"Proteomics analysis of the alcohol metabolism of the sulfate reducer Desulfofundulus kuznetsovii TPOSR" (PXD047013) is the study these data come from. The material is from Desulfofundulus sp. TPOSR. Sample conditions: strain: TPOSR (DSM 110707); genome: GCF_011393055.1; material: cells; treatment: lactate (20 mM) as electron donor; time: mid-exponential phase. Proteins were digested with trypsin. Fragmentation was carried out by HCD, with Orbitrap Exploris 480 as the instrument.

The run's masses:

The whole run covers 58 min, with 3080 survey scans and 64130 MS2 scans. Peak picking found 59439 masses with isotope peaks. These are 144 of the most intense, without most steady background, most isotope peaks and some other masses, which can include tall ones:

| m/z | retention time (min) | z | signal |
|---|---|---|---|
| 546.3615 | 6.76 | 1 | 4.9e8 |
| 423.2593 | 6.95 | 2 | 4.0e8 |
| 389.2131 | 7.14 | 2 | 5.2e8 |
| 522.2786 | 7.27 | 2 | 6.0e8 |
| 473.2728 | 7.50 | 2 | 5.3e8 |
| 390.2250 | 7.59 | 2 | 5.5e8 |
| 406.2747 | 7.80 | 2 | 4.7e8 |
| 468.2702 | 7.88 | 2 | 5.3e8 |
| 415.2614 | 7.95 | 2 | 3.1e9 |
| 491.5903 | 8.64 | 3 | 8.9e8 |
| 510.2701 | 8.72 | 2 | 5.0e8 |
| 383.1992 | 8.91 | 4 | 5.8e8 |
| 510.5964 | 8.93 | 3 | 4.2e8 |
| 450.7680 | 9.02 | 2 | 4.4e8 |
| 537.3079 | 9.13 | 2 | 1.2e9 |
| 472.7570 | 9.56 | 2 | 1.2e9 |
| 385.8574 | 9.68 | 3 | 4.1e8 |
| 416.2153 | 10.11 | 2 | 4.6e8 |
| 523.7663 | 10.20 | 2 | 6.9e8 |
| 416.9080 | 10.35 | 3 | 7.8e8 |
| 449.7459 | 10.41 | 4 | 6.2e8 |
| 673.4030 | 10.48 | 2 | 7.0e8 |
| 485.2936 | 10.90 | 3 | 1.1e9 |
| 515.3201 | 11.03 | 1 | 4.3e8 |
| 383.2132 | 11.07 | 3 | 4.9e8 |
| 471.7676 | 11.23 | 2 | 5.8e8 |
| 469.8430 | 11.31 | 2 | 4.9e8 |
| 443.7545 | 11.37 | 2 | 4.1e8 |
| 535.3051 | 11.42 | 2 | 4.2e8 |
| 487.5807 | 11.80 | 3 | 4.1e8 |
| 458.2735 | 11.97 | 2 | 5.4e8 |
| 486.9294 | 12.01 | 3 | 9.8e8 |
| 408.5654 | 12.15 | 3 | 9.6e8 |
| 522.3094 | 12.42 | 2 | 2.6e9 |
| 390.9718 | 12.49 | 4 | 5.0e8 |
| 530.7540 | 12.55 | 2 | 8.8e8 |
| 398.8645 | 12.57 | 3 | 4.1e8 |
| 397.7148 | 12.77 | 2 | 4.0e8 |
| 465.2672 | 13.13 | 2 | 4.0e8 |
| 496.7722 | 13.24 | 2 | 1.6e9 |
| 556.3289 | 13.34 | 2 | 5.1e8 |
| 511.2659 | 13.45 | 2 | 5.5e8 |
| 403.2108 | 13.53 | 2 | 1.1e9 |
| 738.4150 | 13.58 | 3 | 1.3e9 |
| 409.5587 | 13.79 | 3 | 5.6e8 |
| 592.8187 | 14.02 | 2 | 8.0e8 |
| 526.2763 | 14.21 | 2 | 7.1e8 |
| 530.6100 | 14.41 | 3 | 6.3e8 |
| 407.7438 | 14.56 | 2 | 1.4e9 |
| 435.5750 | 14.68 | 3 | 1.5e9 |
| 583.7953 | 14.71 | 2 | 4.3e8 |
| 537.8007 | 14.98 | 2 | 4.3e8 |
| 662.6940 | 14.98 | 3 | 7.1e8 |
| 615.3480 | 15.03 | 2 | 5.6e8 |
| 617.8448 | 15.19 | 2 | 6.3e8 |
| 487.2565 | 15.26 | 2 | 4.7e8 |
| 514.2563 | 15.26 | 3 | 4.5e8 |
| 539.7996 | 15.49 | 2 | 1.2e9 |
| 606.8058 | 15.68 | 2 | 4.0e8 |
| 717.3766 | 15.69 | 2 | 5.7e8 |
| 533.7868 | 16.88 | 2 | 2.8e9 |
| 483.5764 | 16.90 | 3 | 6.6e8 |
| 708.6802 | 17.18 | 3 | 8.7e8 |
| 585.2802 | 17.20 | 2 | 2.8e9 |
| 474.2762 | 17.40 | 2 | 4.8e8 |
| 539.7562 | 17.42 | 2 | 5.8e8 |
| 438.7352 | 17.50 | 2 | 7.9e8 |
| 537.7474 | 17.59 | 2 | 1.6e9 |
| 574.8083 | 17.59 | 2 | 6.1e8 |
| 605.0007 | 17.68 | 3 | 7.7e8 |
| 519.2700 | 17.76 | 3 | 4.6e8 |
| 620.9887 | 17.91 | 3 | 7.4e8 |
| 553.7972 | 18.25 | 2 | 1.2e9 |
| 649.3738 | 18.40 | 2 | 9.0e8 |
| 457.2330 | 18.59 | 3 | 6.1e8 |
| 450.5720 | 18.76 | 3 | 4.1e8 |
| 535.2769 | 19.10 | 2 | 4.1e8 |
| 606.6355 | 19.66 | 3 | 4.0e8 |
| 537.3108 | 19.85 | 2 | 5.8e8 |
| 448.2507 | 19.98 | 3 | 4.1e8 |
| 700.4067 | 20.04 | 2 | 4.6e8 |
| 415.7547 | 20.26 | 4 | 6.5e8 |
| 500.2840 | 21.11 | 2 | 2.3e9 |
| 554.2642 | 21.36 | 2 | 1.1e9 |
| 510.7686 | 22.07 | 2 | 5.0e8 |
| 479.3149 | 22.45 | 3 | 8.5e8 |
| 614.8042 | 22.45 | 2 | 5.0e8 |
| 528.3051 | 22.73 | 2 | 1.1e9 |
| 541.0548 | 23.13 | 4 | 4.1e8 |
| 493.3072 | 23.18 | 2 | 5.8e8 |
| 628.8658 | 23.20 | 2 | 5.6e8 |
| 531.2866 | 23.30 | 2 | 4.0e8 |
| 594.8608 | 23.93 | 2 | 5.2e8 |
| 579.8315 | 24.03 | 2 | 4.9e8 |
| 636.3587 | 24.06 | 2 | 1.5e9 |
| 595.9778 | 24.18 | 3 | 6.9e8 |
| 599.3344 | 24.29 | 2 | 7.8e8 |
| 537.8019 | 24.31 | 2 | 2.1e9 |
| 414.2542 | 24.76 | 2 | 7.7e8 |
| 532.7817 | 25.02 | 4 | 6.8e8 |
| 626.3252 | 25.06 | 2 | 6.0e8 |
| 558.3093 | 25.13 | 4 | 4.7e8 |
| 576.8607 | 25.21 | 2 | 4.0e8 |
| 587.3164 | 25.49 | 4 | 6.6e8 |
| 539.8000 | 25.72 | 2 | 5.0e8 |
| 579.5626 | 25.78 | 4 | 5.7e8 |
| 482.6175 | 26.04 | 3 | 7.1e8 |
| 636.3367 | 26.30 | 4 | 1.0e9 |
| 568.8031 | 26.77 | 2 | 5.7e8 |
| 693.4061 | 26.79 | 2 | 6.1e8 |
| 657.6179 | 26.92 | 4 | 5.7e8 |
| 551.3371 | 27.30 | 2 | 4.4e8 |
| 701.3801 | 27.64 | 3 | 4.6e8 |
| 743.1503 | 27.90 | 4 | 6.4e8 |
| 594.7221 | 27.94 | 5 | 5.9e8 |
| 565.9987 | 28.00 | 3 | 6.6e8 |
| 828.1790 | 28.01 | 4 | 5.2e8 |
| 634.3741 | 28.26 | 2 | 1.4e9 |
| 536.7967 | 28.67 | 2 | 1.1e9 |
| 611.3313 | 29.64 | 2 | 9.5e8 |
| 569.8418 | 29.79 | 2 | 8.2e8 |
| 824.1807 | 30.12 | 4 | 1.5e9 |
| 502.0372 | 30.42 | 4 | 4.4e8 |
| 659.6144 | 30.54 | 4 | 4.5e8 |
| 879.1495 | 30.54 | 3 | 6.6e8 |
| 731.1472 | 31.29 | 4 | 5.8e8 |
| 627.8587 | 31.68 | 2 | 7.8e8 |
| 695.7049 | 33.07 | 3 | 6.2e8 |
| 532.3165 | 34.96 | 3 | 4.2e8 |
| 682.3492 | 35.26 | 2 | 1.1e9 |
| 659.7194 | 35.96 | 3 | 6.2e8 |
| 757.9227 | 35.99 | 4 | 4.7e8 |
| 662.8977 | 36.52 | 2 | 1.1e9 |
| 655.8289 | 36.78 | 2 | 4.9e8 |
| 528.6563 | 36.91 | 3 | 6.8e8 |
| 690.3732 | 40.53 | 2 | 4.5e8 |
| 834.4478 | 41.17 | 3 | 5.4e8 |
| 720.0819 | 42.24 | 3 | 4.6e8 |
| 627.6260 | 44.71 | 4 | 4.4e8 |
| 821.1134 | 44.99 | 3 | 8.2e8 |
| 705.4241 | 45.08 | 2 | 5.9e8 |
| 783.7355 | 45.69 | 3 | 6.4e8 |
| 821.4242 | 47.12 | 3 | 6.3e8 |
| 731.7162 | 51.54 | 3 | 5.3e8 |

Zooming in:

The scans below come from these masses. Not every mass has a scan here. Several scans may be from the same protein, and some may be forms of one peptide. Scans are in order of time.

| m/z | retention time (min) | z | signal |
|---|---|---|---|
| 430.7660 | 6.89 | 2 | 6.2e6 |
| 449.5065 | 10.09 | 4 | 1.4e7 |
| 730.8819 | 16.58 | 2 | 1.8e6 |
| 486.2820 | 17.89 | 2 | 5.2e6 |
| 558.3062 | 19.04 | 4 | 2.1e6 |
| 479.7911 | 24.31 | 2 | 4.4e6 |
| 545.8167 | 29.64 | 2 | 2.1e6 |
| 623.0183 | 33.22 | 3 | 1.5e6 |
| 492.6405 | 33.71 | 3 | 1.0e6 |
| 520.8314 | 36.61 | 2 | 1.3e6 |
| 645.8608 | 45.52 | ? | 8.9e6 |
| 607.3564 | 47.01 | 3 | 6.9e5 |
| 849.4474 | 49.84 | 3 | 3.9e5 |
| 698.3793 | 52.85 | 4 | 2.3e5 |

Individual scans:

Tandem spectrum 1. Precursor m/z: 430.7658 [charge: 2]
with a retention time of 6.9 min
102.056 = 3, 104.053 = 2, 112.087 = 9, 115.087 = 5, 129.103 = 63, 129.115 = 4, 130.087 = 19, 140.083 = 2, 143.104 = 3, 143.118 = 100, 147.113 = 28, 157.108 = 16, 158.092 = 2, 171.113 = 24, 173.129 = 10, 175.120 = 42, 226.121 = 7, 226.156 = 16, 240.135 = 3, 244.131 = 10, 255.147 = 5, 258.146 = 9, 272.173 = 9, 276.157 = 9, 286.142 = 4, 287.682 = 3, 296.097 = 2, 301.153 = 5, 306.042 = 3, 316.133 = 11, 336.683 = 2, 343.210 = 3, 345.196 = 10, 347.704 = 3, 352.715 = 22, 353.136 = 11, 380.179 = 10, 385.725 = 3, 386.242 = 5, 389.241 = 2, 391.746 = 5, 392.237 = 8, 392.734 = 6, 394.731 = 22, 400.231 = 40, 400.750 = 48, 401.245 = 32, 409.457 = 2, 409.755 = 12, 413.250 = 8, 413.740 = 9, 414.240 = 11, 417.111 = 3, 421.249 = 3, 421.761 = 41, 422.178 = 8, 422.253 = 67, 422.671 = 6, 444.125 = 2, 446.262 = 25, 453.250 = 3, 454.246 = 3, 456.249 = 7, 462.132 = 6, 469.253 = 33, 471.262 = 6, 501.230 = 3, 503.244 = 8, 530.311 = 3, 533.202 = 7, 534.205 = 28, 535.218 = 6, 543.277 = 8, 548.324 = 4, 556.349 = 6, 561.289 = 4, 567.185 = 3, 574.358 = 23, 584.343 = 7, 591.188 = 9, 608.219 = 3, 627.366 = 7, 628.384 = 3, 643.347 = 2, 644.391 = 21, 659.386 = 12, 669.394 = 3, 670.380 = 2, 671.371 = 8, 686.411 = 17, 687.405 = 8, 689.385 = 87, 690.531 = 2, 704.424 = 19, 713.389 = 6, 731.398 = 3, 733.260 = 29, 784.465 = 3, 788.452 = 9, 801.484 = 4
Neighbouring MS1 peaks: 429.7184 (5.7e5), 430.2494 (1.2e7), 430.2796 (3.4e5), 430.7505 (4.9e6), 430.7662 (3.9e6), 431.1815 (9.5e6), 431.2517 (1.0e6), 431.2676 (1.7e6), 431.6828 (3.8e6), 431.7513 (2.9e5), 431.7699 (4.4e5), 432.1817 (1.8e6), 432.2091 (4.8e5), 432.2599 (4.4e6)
Putative peptide: no reliable match

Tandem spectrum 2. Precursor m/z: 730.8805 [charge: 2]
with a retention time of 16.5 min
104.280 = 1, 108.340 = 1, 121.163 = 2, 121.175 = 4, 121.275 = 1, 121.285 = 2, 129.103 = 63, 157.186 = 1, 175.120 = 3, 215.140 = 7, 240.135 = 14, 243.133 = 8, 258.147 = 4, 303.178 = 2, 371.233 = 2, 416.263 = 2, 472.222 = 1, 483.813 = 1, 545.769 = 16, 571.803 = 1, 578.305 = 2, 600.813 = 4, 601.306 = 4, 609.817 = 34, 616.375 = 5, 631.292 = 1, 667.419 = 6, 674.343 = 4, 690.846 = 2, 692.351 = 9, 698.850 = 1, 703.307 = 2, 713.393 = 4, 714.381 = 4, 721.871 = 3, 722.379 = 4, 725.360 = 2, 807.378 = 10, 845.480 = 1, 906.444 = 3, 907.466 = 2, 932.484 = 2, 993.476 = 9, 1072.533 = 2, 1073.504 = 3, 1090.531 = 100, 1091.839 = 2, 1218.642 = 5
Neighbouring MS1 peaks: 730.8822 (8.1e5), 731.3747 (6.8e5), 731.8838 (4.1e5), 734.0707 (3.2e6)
Putative peptide: IEKPSVDNFQAGR
Confidence: 0.99
Protein: Uncharacterized protein (SAMN02745219_03264, A0A1M6LX63, Desulfofundulus thermosubterraneus)
What each peak is:
- 1090.531: y10+
- 609.817: y11++
- 545.769: y10++
- 240.135: internal EK-H2O
- 807.378: y7+
- 993.476: y9+
- 692.351: y6+
- 243.133: b2+
- 215.140: a2+
- 258.147: internal EK
- 601.306: y11-NH3++
- 674.343: y12++
- 600.813: y11-H2O++
- 722.379: p-H2O++ M+1
- 175.120: y1+
- 906.444: y8+
- 1073.504: y10-NH3+
- 721.871: p-H2O++
- 1072.533: y10-H2O+
- 371.233: b3+
- 578.305: y5+
- 303.178: y3+

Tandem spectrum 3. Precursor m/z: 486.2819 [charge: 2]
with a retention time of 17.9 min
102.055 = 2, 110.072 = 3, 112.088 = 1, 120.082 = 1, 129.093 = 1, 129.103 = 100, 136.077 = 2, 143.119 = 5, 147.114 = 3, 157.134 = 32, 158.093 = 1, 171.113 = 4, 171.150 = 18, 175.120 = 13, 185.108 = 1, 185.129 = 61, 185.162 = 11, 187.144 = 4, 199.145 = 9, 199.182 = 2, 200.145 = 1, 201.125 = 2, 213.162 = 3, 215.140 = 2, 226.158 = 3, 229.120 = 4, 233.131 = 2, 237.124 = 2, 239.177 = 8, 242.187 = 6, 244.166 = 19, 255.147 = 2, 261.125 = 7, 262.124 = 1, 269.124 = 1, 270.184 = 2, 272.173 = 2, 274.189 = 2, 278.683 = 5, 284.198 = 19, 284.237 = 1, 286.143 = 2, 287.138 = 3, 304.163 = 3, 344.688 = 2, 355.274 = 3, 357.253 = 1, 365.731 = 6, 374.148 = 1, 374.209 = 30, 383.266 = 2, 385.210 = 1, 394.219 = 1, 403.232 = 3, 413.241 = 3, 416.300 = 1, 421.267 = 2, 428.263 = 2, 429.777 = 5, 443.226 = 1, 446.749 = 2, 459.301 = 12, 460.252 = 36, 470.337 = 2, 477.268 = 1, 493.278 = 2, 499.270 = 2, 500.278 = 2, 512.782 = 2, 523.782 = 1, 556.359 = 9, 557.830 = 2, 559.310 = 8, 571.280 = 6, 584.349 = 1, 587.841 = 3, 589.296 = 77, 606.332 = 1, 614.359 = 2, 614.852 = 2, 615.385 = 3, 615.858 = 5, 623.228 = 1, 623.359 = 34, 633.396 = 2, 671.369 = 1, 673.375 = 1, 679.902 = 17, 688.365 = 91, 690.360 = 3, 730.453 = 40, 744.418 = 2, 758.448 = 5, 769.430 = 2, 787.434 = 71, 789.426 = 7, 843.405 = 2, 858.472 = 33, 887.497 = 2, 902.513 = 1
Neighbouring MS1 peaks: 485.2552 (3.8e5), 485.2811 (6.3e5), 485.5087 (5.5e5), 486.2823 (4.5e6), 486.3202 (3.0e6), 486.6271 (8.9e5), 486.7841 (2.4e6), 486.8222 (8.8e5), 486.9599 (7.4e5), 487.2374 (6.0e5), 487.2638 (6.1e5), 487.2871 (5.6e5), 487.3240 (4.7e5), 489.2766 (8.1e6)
Putative peptide: LAVVEGVER
Confidence: 0.99
Protein: UDP-N-acetylglucosamine 1-carboxyvinyltransferase (murA, A0A1M6D9B2, Desulfofundulus thermosubterraneus)
What each peak is:
- 688.365: y6+
- 589.296: y5+
- 787.434: y7+
- 185.129: b2+
- 460.252: y4+
- 858.472: y8+
- 157.134: a2+
- 284.198: b3+
- 171.150: internal VV-CO
- 175.120: y1+
- 199.145: internal VV
- 143.119: internal AV-CO
- 171.113: internal AV
- 229.120: internal VE
- 403.232: y3+
- 355.274: a4+
- 287.138: y2-NH3+
- 304.163: y2+
- 286.143: y5-H2O++
- 383.266: b4+
- 344.688: y6++
- 102.055: imm E
- 769.430: y7-H2O+
- 270.184: internal AVV
- 201.125: internal VE-CO
- 158.093: y1-NH3+
- 394.219: y7++
- 443.226: y4-NH3+
- 385.210: internal VVEG
- 112.088: imm R-NH3

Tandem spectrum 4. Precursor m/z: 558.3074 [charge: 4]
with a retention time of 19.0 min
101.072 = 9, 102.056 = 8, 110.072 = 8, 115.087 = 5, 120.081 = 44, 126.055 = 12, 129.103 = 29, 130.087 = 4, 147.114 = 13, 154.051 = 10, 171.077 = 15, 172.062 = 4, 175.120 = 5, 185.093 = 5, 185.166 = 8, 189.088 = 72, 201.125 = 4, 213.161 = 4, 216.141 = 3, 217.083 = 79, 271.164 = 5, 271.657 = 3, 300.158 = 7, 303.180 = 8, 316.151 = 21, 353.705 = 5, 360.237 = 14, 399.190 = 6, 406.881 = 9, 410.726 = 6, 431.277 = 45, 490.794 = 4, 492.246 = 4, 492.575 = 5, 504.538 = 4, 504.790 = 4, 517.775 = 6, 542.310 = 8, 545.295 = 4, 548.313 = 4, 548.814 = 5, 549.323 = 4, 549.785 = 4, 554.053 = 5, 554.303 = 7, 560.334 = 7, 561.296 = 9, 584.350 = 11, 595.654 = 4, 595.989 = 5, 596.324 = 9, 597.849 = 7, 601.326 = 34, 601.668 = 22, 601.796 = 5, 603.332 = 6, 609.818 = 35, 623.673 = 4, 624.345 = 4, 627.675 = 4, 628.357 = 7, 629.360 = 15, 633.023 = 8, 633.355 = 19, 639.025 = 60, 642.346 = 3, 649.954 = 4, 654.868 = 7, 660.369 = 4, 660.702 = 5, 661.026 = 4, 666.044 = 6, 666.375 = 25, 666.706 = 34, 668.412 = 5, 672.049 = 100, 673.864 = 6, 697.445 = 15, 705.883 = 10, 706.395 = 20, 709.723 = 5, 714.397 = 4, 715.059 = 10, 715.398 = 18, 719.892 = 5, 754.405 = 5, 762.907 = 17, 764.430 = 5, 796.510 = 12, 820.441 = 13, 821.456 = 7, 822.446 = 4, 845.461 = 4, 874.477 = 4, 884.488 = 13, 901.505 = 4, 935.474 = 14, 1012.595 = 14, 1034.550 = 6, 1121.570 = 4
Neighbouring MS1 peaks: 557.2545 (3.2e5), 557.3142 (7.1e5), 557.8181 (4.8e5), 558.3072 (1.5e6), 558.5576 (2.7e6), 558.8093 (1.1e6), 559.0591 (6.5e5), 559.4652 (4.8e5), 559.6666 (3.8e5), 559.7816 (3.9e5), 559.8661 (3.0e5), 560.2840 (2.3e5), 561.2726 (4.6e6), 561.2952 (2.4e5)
Putative peptide: SEVLGRIEKPSVDNFQAGRK
Confidence: 0.99
Protein: Uncharacterized protein (SAMN02745219_03264, A0A1M6LX63, Desulfofundulus thermosubterraneus)
What each peak is:
- 672.049: y18+++
- 217.083: b2+
- 189.088: a2+
- 639.025: y17+++
- 431.277: y4+
- 120.081: imm F
- 609.818: y11++
- 601.326: y16+++
- 129.103: y1-H2O+
- 316.151: b3+
- 706.395: y6+
- 715.398: y19+++ M+1
- 762.907: b14++
- 935.474: y8+
- 360.237: y3+
- 820.441: y7+
- 884.488: b8+
- 147.114: y1+
- 715.059: y19+++
- 705.883: b13++
- 101.072: imm Q
- 561.296: y10++
- 406.881: y11+++
- 102.056: imm E
- 542.310: y5-NH3+
- 185.166: internal VL-CO
- 554.303: p-NH3++++ M+1
- 517.775: y9++
- 410.726: y7++
- 399.190: internal PSVD
- 673.864: y12++
- 1034.550: y9+
- 554.053: p-NH3++++
- 353.705: y6++
- 185.093: internal PS
- 1121.570: y10+
- 130.087: y1-NH3+
- 213.161: internal VL
- 624.345: b6-H2O+
- 271.657: y5-NH3++
- 216.141: y4++

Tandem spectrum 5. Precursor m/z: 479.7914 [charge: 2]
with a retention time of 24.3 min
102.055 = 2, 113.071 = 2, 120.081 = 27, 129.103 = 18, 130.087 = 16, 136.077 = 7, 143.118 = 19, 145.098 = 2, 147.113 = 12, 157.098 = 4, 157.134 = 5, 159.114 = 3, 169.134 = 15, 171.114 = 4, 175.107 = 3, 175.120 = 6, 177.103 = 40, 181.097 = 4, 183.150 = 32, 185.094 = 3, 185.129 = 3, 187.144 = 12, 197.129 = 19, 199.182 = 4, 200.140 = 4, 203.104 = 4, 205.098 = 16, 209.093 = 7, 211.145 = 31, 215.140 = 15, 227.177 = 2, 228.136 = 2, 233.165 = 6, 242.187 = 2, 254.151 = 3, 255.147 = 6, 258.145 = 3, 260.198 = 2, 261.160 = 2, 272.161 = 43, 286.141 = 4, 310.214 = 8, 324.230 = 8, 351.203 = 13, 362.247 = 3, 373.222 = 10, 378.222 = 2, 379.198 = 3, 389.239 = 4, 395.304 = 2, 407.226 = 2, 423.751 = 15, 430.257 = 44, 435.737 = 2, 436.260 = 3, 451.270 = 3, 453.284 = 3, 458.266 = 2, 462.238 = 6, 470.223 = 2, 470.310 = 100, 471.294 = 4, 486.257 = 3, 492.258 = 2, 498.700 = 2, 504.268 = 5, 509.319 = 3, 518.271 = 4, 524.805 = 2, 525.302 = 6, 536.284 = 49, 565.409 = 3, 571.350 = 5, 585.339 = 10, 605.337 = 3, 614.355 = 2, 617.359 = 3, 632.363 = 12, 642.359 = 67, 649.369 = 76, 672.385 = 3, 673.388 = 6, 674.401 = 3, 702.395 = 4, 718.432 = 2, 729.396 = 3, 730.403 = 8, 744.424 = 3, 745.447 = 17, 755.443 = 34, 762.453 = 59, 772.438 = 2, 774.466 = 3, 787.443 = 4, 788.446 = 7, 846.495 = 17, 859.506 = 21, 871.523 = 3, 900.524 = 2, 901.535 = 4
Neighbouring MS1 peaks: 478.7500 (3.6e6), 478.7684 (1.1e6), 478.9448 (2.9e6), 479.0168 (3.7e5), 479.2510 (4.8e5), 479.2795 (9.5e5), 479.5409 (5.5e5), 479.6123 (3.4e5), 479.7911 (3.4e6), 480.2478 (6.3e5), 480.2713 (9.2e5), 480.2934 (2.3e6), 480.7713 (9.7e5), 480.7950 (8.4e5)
Putative peptide: VPLIYTPR
Confidence: 0.99
Protein: Uncharacterized protein (SAMN02745219_03264, A0A1M6LX63, Desulfofundulus thermosubterraneus)
What each peak is:
- 649.369: y5+
- 762.453: y6+
- 536.284: y4+
- 430.257: y7++
- 859.506: y7+
- 197.129: b2+
- 169.134: a2+
- 373.222: y3+
- 310.214: b3+
- 324.230: internal PLI
- 136.077: imm Y
- 175.120: y1+
- 255.147: y2-NH3+
- 518.271: y4-H2O+

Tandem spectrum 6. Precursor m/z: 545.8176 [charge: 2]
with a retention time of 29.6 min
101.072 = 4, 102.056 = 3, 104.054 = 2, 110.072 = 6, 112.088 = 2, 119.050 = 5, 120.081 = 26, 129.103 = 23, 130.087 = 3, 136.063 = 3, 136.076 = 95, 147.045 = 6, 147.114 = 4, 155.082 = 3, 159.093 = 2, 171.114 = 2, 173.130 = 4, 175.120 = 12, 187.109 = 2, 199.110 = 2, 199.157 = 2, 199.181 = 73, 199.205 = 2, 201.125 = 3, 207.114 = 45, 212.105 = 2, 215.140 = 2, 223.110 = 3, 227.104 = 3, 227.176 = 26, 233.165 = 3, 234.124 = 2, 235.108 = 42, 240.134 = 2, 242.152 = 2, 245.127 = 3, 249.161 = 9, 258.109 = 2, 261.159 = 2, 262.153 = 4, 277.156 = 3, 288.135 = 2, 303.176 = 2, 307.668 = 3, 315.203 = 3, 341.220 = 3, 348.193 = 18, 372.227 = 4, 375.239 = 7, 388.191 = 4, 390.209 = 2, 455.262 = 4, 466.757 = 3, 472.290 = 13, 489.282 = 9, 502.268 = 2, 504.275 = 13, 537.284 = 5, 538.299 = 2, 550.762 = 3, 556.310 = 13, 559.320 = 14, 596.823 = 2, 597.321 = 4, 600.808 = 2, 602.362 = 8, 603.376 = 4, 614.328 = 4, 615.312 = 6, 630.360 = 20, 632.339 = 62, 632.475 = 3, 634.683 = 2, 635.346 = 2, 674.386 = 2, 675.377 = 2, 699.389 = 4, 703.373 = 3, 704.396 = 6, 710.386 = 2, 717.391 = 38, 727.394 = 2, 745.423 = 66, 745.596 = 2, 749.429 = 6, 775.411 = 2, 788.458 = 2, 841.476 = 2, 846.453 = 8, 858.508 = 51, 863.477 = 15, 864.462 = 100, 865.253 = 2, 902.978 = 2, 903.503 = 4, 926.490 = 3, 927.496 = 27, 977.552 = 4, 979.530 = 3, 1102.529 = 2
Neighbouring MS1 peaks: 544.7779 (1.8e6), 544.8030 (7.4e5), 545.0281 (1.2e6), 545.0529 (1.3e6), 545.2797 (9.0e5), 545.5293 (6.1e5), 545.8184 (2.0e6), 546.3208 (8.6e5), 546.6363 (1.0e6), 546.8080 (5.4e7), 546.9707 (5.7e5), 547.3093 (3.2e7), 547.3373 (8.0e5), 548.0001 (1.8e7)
Putative peptide: LIFSASPLSR
Confidence: 0.99
Protein: SNF2 family N-terminal domain-containing protein (SAMN02745219_00717, A0A1M6CQ88, Desulfofundulus thermosubterraneus)
What each peak is:
- 864.462: y8+
- 199.181: a2+
- 717.391: y7+
- 227.176: b2+
- 120.081: imm F
- 630.360: y6+
- 348.193: internal IFS
- 559.320: y5+
- 472.290: y4+
- 175.120: y1+
- 489.282: y9++
- 846.453: y8-H2O+
- 375.239: y3+
- 262.153: y2+
- 977.552: y9+
- 699.389: y7-H2O+
- 455.262: y4-NH3+
- 245.127: y2-NH3+
- 112.088: imm R-NH3

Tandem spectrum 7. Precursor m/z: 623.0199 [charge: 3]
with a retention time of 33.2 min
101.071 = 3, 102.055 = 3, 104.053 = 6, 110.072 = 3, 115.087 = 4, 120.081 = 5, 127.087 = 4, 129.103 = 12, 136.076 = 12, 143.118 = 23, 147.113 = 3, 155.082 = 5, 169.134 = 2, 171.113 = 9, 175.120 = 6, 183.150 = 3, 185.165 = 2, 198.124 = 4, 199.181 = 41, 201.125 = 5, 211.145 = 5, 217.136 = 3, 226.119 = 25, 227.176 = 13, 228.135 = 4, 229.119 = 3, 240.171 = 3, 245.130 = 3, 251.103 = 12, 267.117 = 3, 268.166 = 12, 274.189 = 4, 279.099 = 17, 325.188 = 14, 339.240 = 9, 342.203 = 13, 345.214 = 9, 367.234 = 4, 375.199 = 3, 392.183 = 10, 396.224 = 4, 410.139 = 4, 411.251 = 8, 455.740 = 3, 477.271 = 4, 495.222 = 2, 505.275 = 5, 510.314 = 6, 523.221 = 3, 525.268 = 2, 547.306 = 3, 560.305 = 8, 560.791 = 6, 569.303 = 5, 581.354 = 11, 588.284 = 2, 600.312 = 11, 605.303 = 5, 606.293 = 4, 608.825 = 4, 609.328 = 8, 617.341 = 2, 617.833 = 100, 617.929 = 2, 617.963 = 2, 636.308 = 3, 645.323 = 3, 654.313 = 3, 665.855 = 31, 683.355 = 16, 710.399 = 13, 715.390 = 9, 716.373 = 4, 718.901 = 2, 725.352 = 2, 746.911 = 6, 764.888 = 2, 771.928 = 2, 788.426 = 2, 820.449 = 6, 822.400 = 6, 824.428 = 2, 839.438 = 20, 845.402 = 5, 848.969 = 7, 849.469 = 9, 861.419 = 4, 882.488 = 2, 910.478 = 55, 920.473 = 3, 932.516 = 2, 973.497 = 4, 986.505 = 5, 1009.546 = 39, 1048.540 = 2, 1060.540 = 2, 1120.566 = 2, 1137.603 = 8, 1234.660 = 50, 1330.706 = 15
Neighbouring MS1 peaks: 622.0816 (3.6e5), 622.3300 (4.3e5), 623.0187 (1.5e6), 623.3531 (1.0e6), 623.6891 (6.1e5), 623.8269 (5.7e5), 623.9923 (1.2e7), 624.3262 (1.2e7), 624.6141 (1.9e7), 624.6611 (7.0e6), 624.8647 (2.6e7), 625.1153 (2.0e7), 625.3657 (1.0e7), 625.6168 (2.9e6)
Putative peptide: AVGPLVPFLKEAGQDPTK
Confidence: 0.98
Protein: Cof subfamily of IIB subfamily of haloacid dehalogenase superfamily/HAD-superfamily hydrolase, subfamily IIB (SAMN02745219_00581, A0A1M6C419, Desulfofundulus thermosubterraneus)
What each peak is:
- 665.855: y12++
- 143.118: a2+
- 1330.706: y12+
- 325.188: b4+
- 129.103: y1-H2O+
- 171.113: b2+
- 345.214: y3+
- 849.469: y16++ M+1
- 715.390: y13++
- 848.969: y16++
- 845.402: y8+
- 120.081: imm F
- 973.497: y9+
- 228.135: b3+
- 102.055: imm E
- 547.306: y15+++
- 101.071: imm Q
- 645.323: y6+
- 147.113: y1+
- 771.928: y14++
- 617.341: p-NH3+++
Likely interfering peptide: LLDYMPQVAEEAVHVR, charge 3, m/z 623.99; its peaks: y1+ 175.120, b2+ 227.176, y2+ 274.189, b3+ 342.203, y4+ 510.314, y5+ 581.354, b5+ 636.308, y6+ 710.399, y7+ 839.438, b7+ 861.419, y8+ 910.478, y9+ 1009.546, y10+ 1137.603, y11+ 1234.660

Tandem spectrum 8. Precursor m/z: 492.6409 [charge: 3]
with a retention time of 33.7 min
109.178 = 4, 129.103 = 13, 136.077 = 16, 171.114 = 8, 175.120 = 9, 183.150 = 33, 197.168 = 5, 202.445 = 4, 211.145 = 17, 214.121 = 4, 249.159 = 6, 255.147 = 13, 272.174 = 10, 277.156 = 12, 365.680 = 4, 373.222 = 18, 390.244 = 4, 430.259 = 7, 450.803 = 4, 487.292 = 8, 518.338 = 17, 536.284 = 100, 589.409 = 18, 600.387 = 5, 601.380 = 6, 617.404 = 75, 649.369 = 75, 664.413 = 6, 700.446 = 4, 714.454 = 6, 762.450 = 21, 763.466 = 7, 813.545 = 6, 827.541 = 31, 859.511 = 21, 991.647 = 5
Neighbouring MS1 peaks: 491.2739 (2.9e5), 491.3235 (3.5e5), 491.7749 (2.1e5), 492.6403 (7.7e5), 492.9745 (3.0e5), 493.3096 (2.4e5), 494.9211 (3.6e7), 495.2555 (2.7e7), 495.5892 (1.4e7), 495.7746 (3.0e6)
Against scan 5, the neutral mass is about 517.33 Da heavier. Recurring here: that scan's y1+, y3+, y4+, y5+, y6+, y7+ and y7++. Shifted by that mass: scan 5's b2+ to 714.454 (b6+ here), b3+ to 827.541 (b7+ here).
Putative peptide: KIYLVPLIYTPR
Confidence: 0.99
Protein: Uncharacterized protein (SAMN02745219_03264, A0A1M6LX63, Desulfofundulus thermosubterraneus)
What each peak is:
- 536.284: y4+
- 649.369: y5+
- 617.404: b5+
- 183.150: internal PL-CO
- 827.541: b7+
- 859.511: y7+
- 762.450: y6+
- 373.222: y3+
- 589.409: a5+
- 518.338: b4+
- 211.145: internal PL
- 136.077: imm Y
- 255.147: y2-NH3+
- 277.156: internal IY
- 272.174: y2+
- 175.120: y1+
- 487.292: internal PLIY
- 430.259: y7++
- 249.159: internal IY-CO
- 714.454: b6+
- 600.387: b5-NH3+

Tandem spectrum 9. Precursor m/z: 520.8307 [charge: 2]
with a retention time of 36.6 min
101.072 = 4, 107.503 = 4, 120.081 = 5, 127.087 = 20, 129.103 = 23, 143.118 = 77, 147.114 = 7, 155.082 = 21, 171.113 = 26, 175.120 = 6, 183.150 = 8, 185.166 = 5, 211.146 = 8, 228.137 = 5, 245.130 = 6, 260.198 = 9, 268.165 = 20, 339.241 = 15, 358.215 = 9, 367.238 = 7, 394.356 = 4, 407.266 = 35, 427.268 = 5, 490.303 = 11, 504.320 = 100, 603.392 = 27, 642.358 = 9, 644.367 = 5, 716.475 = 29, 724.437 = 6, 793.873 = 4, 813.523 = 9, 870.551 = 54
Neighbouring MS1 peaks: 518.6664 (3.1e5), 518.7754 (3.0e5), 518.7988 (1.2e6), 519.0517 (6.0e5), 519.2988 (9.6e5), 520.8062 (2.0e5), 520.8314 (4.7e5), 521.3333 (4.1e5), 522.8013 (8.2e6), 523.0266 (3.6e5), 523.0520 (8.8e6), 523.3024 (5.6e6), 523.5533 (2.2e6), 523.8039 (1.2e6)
Relative to scan 7, this peptide measures about 826.39 Da lighter. The peaks in common include that scan's b2+, b3+ and y1+. Shifted by that mass: that scan's y12+ to 504.320 (y4+ here).
Putative peptide: AVGPLVPFLK
Confidence: 0.99
Protein: Cof subfamily of IIB subfamily of haloacid dehalogenase superfamily/HAD-superfamily hydrolase, subfamily IIB (SAMN02745219_00581, A0A1M6C419, Desulfofundulus thermosubterraneus)
What each peak is:
- 504.320: y4+
- 143.118: a2+
- 870.551: y8+
- 407.266: y3+
- 716.475: y6+
- 603.392: y5+
- 171.113: b2+
- 129.103: y1-H2O+
- 155.082: internal GP
- 127.087: internal GP-CO
- 268.165: internal GPL
- 813.523: y7+
- 260.198: y2+
- 358.215: internal PFL
- 183.150: internal PL-CO
- 211.146: internal PL
- 367.238: internal VGPL
- 147.114: y1+
- 245.130: internal PF
- 228.137: b3+
- 120.081: imm F
- 427.268: y8-NH3++

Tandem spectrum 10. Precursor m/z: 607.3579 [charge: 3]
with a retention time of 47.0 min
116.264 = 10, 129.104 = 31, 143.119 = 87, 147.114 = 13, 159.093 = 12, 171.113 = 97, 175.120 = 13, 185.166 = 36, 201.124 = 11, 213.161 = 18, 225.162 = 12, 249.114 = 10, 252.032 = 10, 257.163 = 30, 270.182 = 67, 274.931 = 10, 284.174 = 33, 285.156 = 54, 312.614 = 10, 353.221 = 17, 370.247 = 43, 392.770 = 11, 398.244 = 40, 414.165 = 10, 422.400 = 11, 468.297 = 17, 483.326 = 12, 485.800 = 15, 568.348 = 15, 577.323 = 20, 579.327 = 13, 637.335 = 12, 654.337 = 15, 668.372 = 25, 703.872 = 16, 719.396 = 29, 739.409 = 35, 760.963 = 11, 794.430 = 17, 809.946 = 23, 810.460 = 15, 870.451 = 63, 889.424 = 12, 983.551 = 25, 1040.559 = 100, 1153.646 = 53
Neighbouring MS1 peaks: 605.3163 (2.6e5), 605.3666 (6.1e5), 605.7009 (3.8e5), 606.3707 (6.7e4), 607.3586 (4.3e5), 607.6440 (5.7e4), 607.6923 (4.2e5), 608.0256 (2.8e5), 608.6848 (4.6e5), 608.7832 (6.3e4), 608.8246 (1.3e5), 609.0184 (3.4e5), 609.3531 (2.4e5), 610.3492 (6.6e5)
Putative peptide: AVVLGGGIIGLMAAEALHK
Confidence: 0.99
Protein: Pyridine nucleotide-disulphide oxidoreductase (SAMN02745219_02637, A0A1M6JL04, Desulfofundulus thermosubterraneus)
What each peak is:
- 1040.559: y10+
- 171.113: b2+
- 143.119: a2+
- 270.182: b3+
- 870.451: y8+
- 285.156: internal LGGG
- 1153.646: y11+
- 185.166: internal VL-CO
- 739.409: y7+
- 284.174: y2+
- 129.104: y1-H2O+
- 719.396: y15++
- 983.551: y9+
- 668.372: y6+
- 577.323: y11++
- 213.161: internal VL
- 468.297: y4+
- 147.114: y1+
- 579.327: y5-H2O+

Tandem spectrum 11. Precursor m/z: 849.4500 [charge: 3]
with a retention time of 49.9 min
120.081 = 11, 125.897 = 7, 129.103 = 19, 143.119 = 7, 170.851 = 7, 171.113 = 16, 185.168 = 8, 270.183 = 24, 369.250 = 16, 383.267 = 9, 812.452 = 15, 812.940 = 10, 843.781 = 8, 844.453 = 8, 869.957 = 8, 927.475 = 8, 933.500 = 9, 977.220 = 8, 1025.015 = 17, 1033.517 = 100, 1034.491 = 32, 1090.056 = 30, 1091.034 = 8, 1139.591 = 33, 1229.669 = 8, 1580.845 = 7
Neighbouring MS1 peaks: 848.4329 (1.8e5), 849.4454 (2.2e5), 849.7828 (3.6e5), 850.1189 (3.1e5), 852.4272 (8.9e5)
Putative peptide: no peptide assigned

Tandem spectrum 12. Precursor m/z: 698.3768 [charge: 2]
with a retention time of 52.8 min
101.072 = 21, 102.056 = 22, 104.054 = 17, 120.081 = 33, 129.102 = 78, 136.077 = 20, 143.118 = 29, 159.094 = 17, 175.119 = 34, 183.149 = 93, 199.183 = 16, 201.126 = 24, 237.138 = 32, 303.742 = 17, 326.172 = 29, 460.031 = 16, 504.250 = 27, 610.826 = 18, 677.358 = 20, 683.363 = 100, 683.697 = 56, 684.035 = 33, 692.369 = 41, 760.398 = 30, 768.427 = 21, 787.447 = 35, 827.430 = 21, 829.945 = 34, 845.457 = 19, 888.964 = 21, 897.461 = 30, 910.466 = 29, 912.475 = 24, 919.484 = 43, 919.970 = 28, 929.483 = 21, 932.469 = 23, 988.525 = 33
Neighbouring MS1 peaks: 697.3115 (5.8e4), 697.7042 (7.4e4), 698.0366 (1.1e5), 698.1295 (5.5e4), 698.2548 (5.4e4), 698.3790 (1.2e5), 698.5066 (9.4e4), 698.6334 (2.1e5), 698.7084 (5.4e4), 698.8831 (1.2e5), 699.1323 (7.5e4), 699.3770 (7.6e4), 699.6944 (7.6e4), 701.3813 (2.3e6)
Putative peptide: unidentified

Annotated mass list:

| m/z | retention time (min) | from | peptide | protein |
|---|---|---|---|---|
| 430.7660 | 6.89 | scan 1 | not assigned | - |
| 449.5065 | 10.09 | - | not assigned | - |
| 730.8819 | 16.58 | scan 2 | IEKPSVDNFQAGR | Uncharacterized protein (A0A1M6LX63) |
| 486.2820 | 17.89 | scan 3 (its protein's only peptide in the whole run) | LAVVEGVER | murA (rests on one peptide) |
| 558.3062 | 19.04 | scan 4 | SEVLGRIEKPSVDNFQAGRK | Uncharacterized protein (A0A1M6LX63) |
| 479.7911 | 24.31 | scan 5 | VPLIYTPR | Uncharacterized protein (A0A1M6LX63) |
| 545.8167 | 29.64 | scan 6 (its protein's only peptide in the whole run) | LIFSASPLSR | SNF2 family N-terminal domain-containing protein (A0A1M6CQ88) (rests on one peptide) |
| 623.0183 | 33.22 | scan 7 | AVGPLVPFLKEAGQDPTK | Cof subfamily of IIB subfamily of haloacid dehalogenase superfamily/HAD-superfamily hydrolase, subfamily IIB (A0A1M6C419) |
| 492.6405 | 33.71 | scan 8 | KIYLVPLIYTPR | Uncharacterized protein (A0A1M6LX63) |
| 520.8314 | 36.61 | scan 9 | AVGPLVPFLK | Cof subfamily of IIB subfamily of haloacid dehalogenase superfamily/HAD-superfamily hydrolase, subfamily IIB (A0A1M6C419) |
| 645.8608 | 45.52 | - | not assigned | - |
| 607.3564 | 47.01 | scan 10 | AVVLGGGIIGLMAAEALHK | Pyridine nucleotide-disulphide oxidoreductase (A0A1M6JL04) |
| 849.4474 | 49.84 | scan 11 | not assigned | - |
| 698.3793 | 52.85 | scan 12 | not assigned | - |

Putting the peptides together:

- Scans 2, 4, 5 and 8: 4 peptides of Uncharacterized protein (SAMN02745219_03264, A0A1M6LX63, Desulfofundulus thermosubterraneus). These scans cover residues 2-32 of its 204 residues.
- Scans 7 and 9: 2 peptides of Cof subfamily of IIB subfamily of haloacid dehalogenase superfamily/HAD-superfamily hydrolase, subfamily IIB (SAMN02745219_00581, A0A1M6C419, Desulfofundulus thermosubterraneus). These scans cover residues 133-150 of its 269 residues.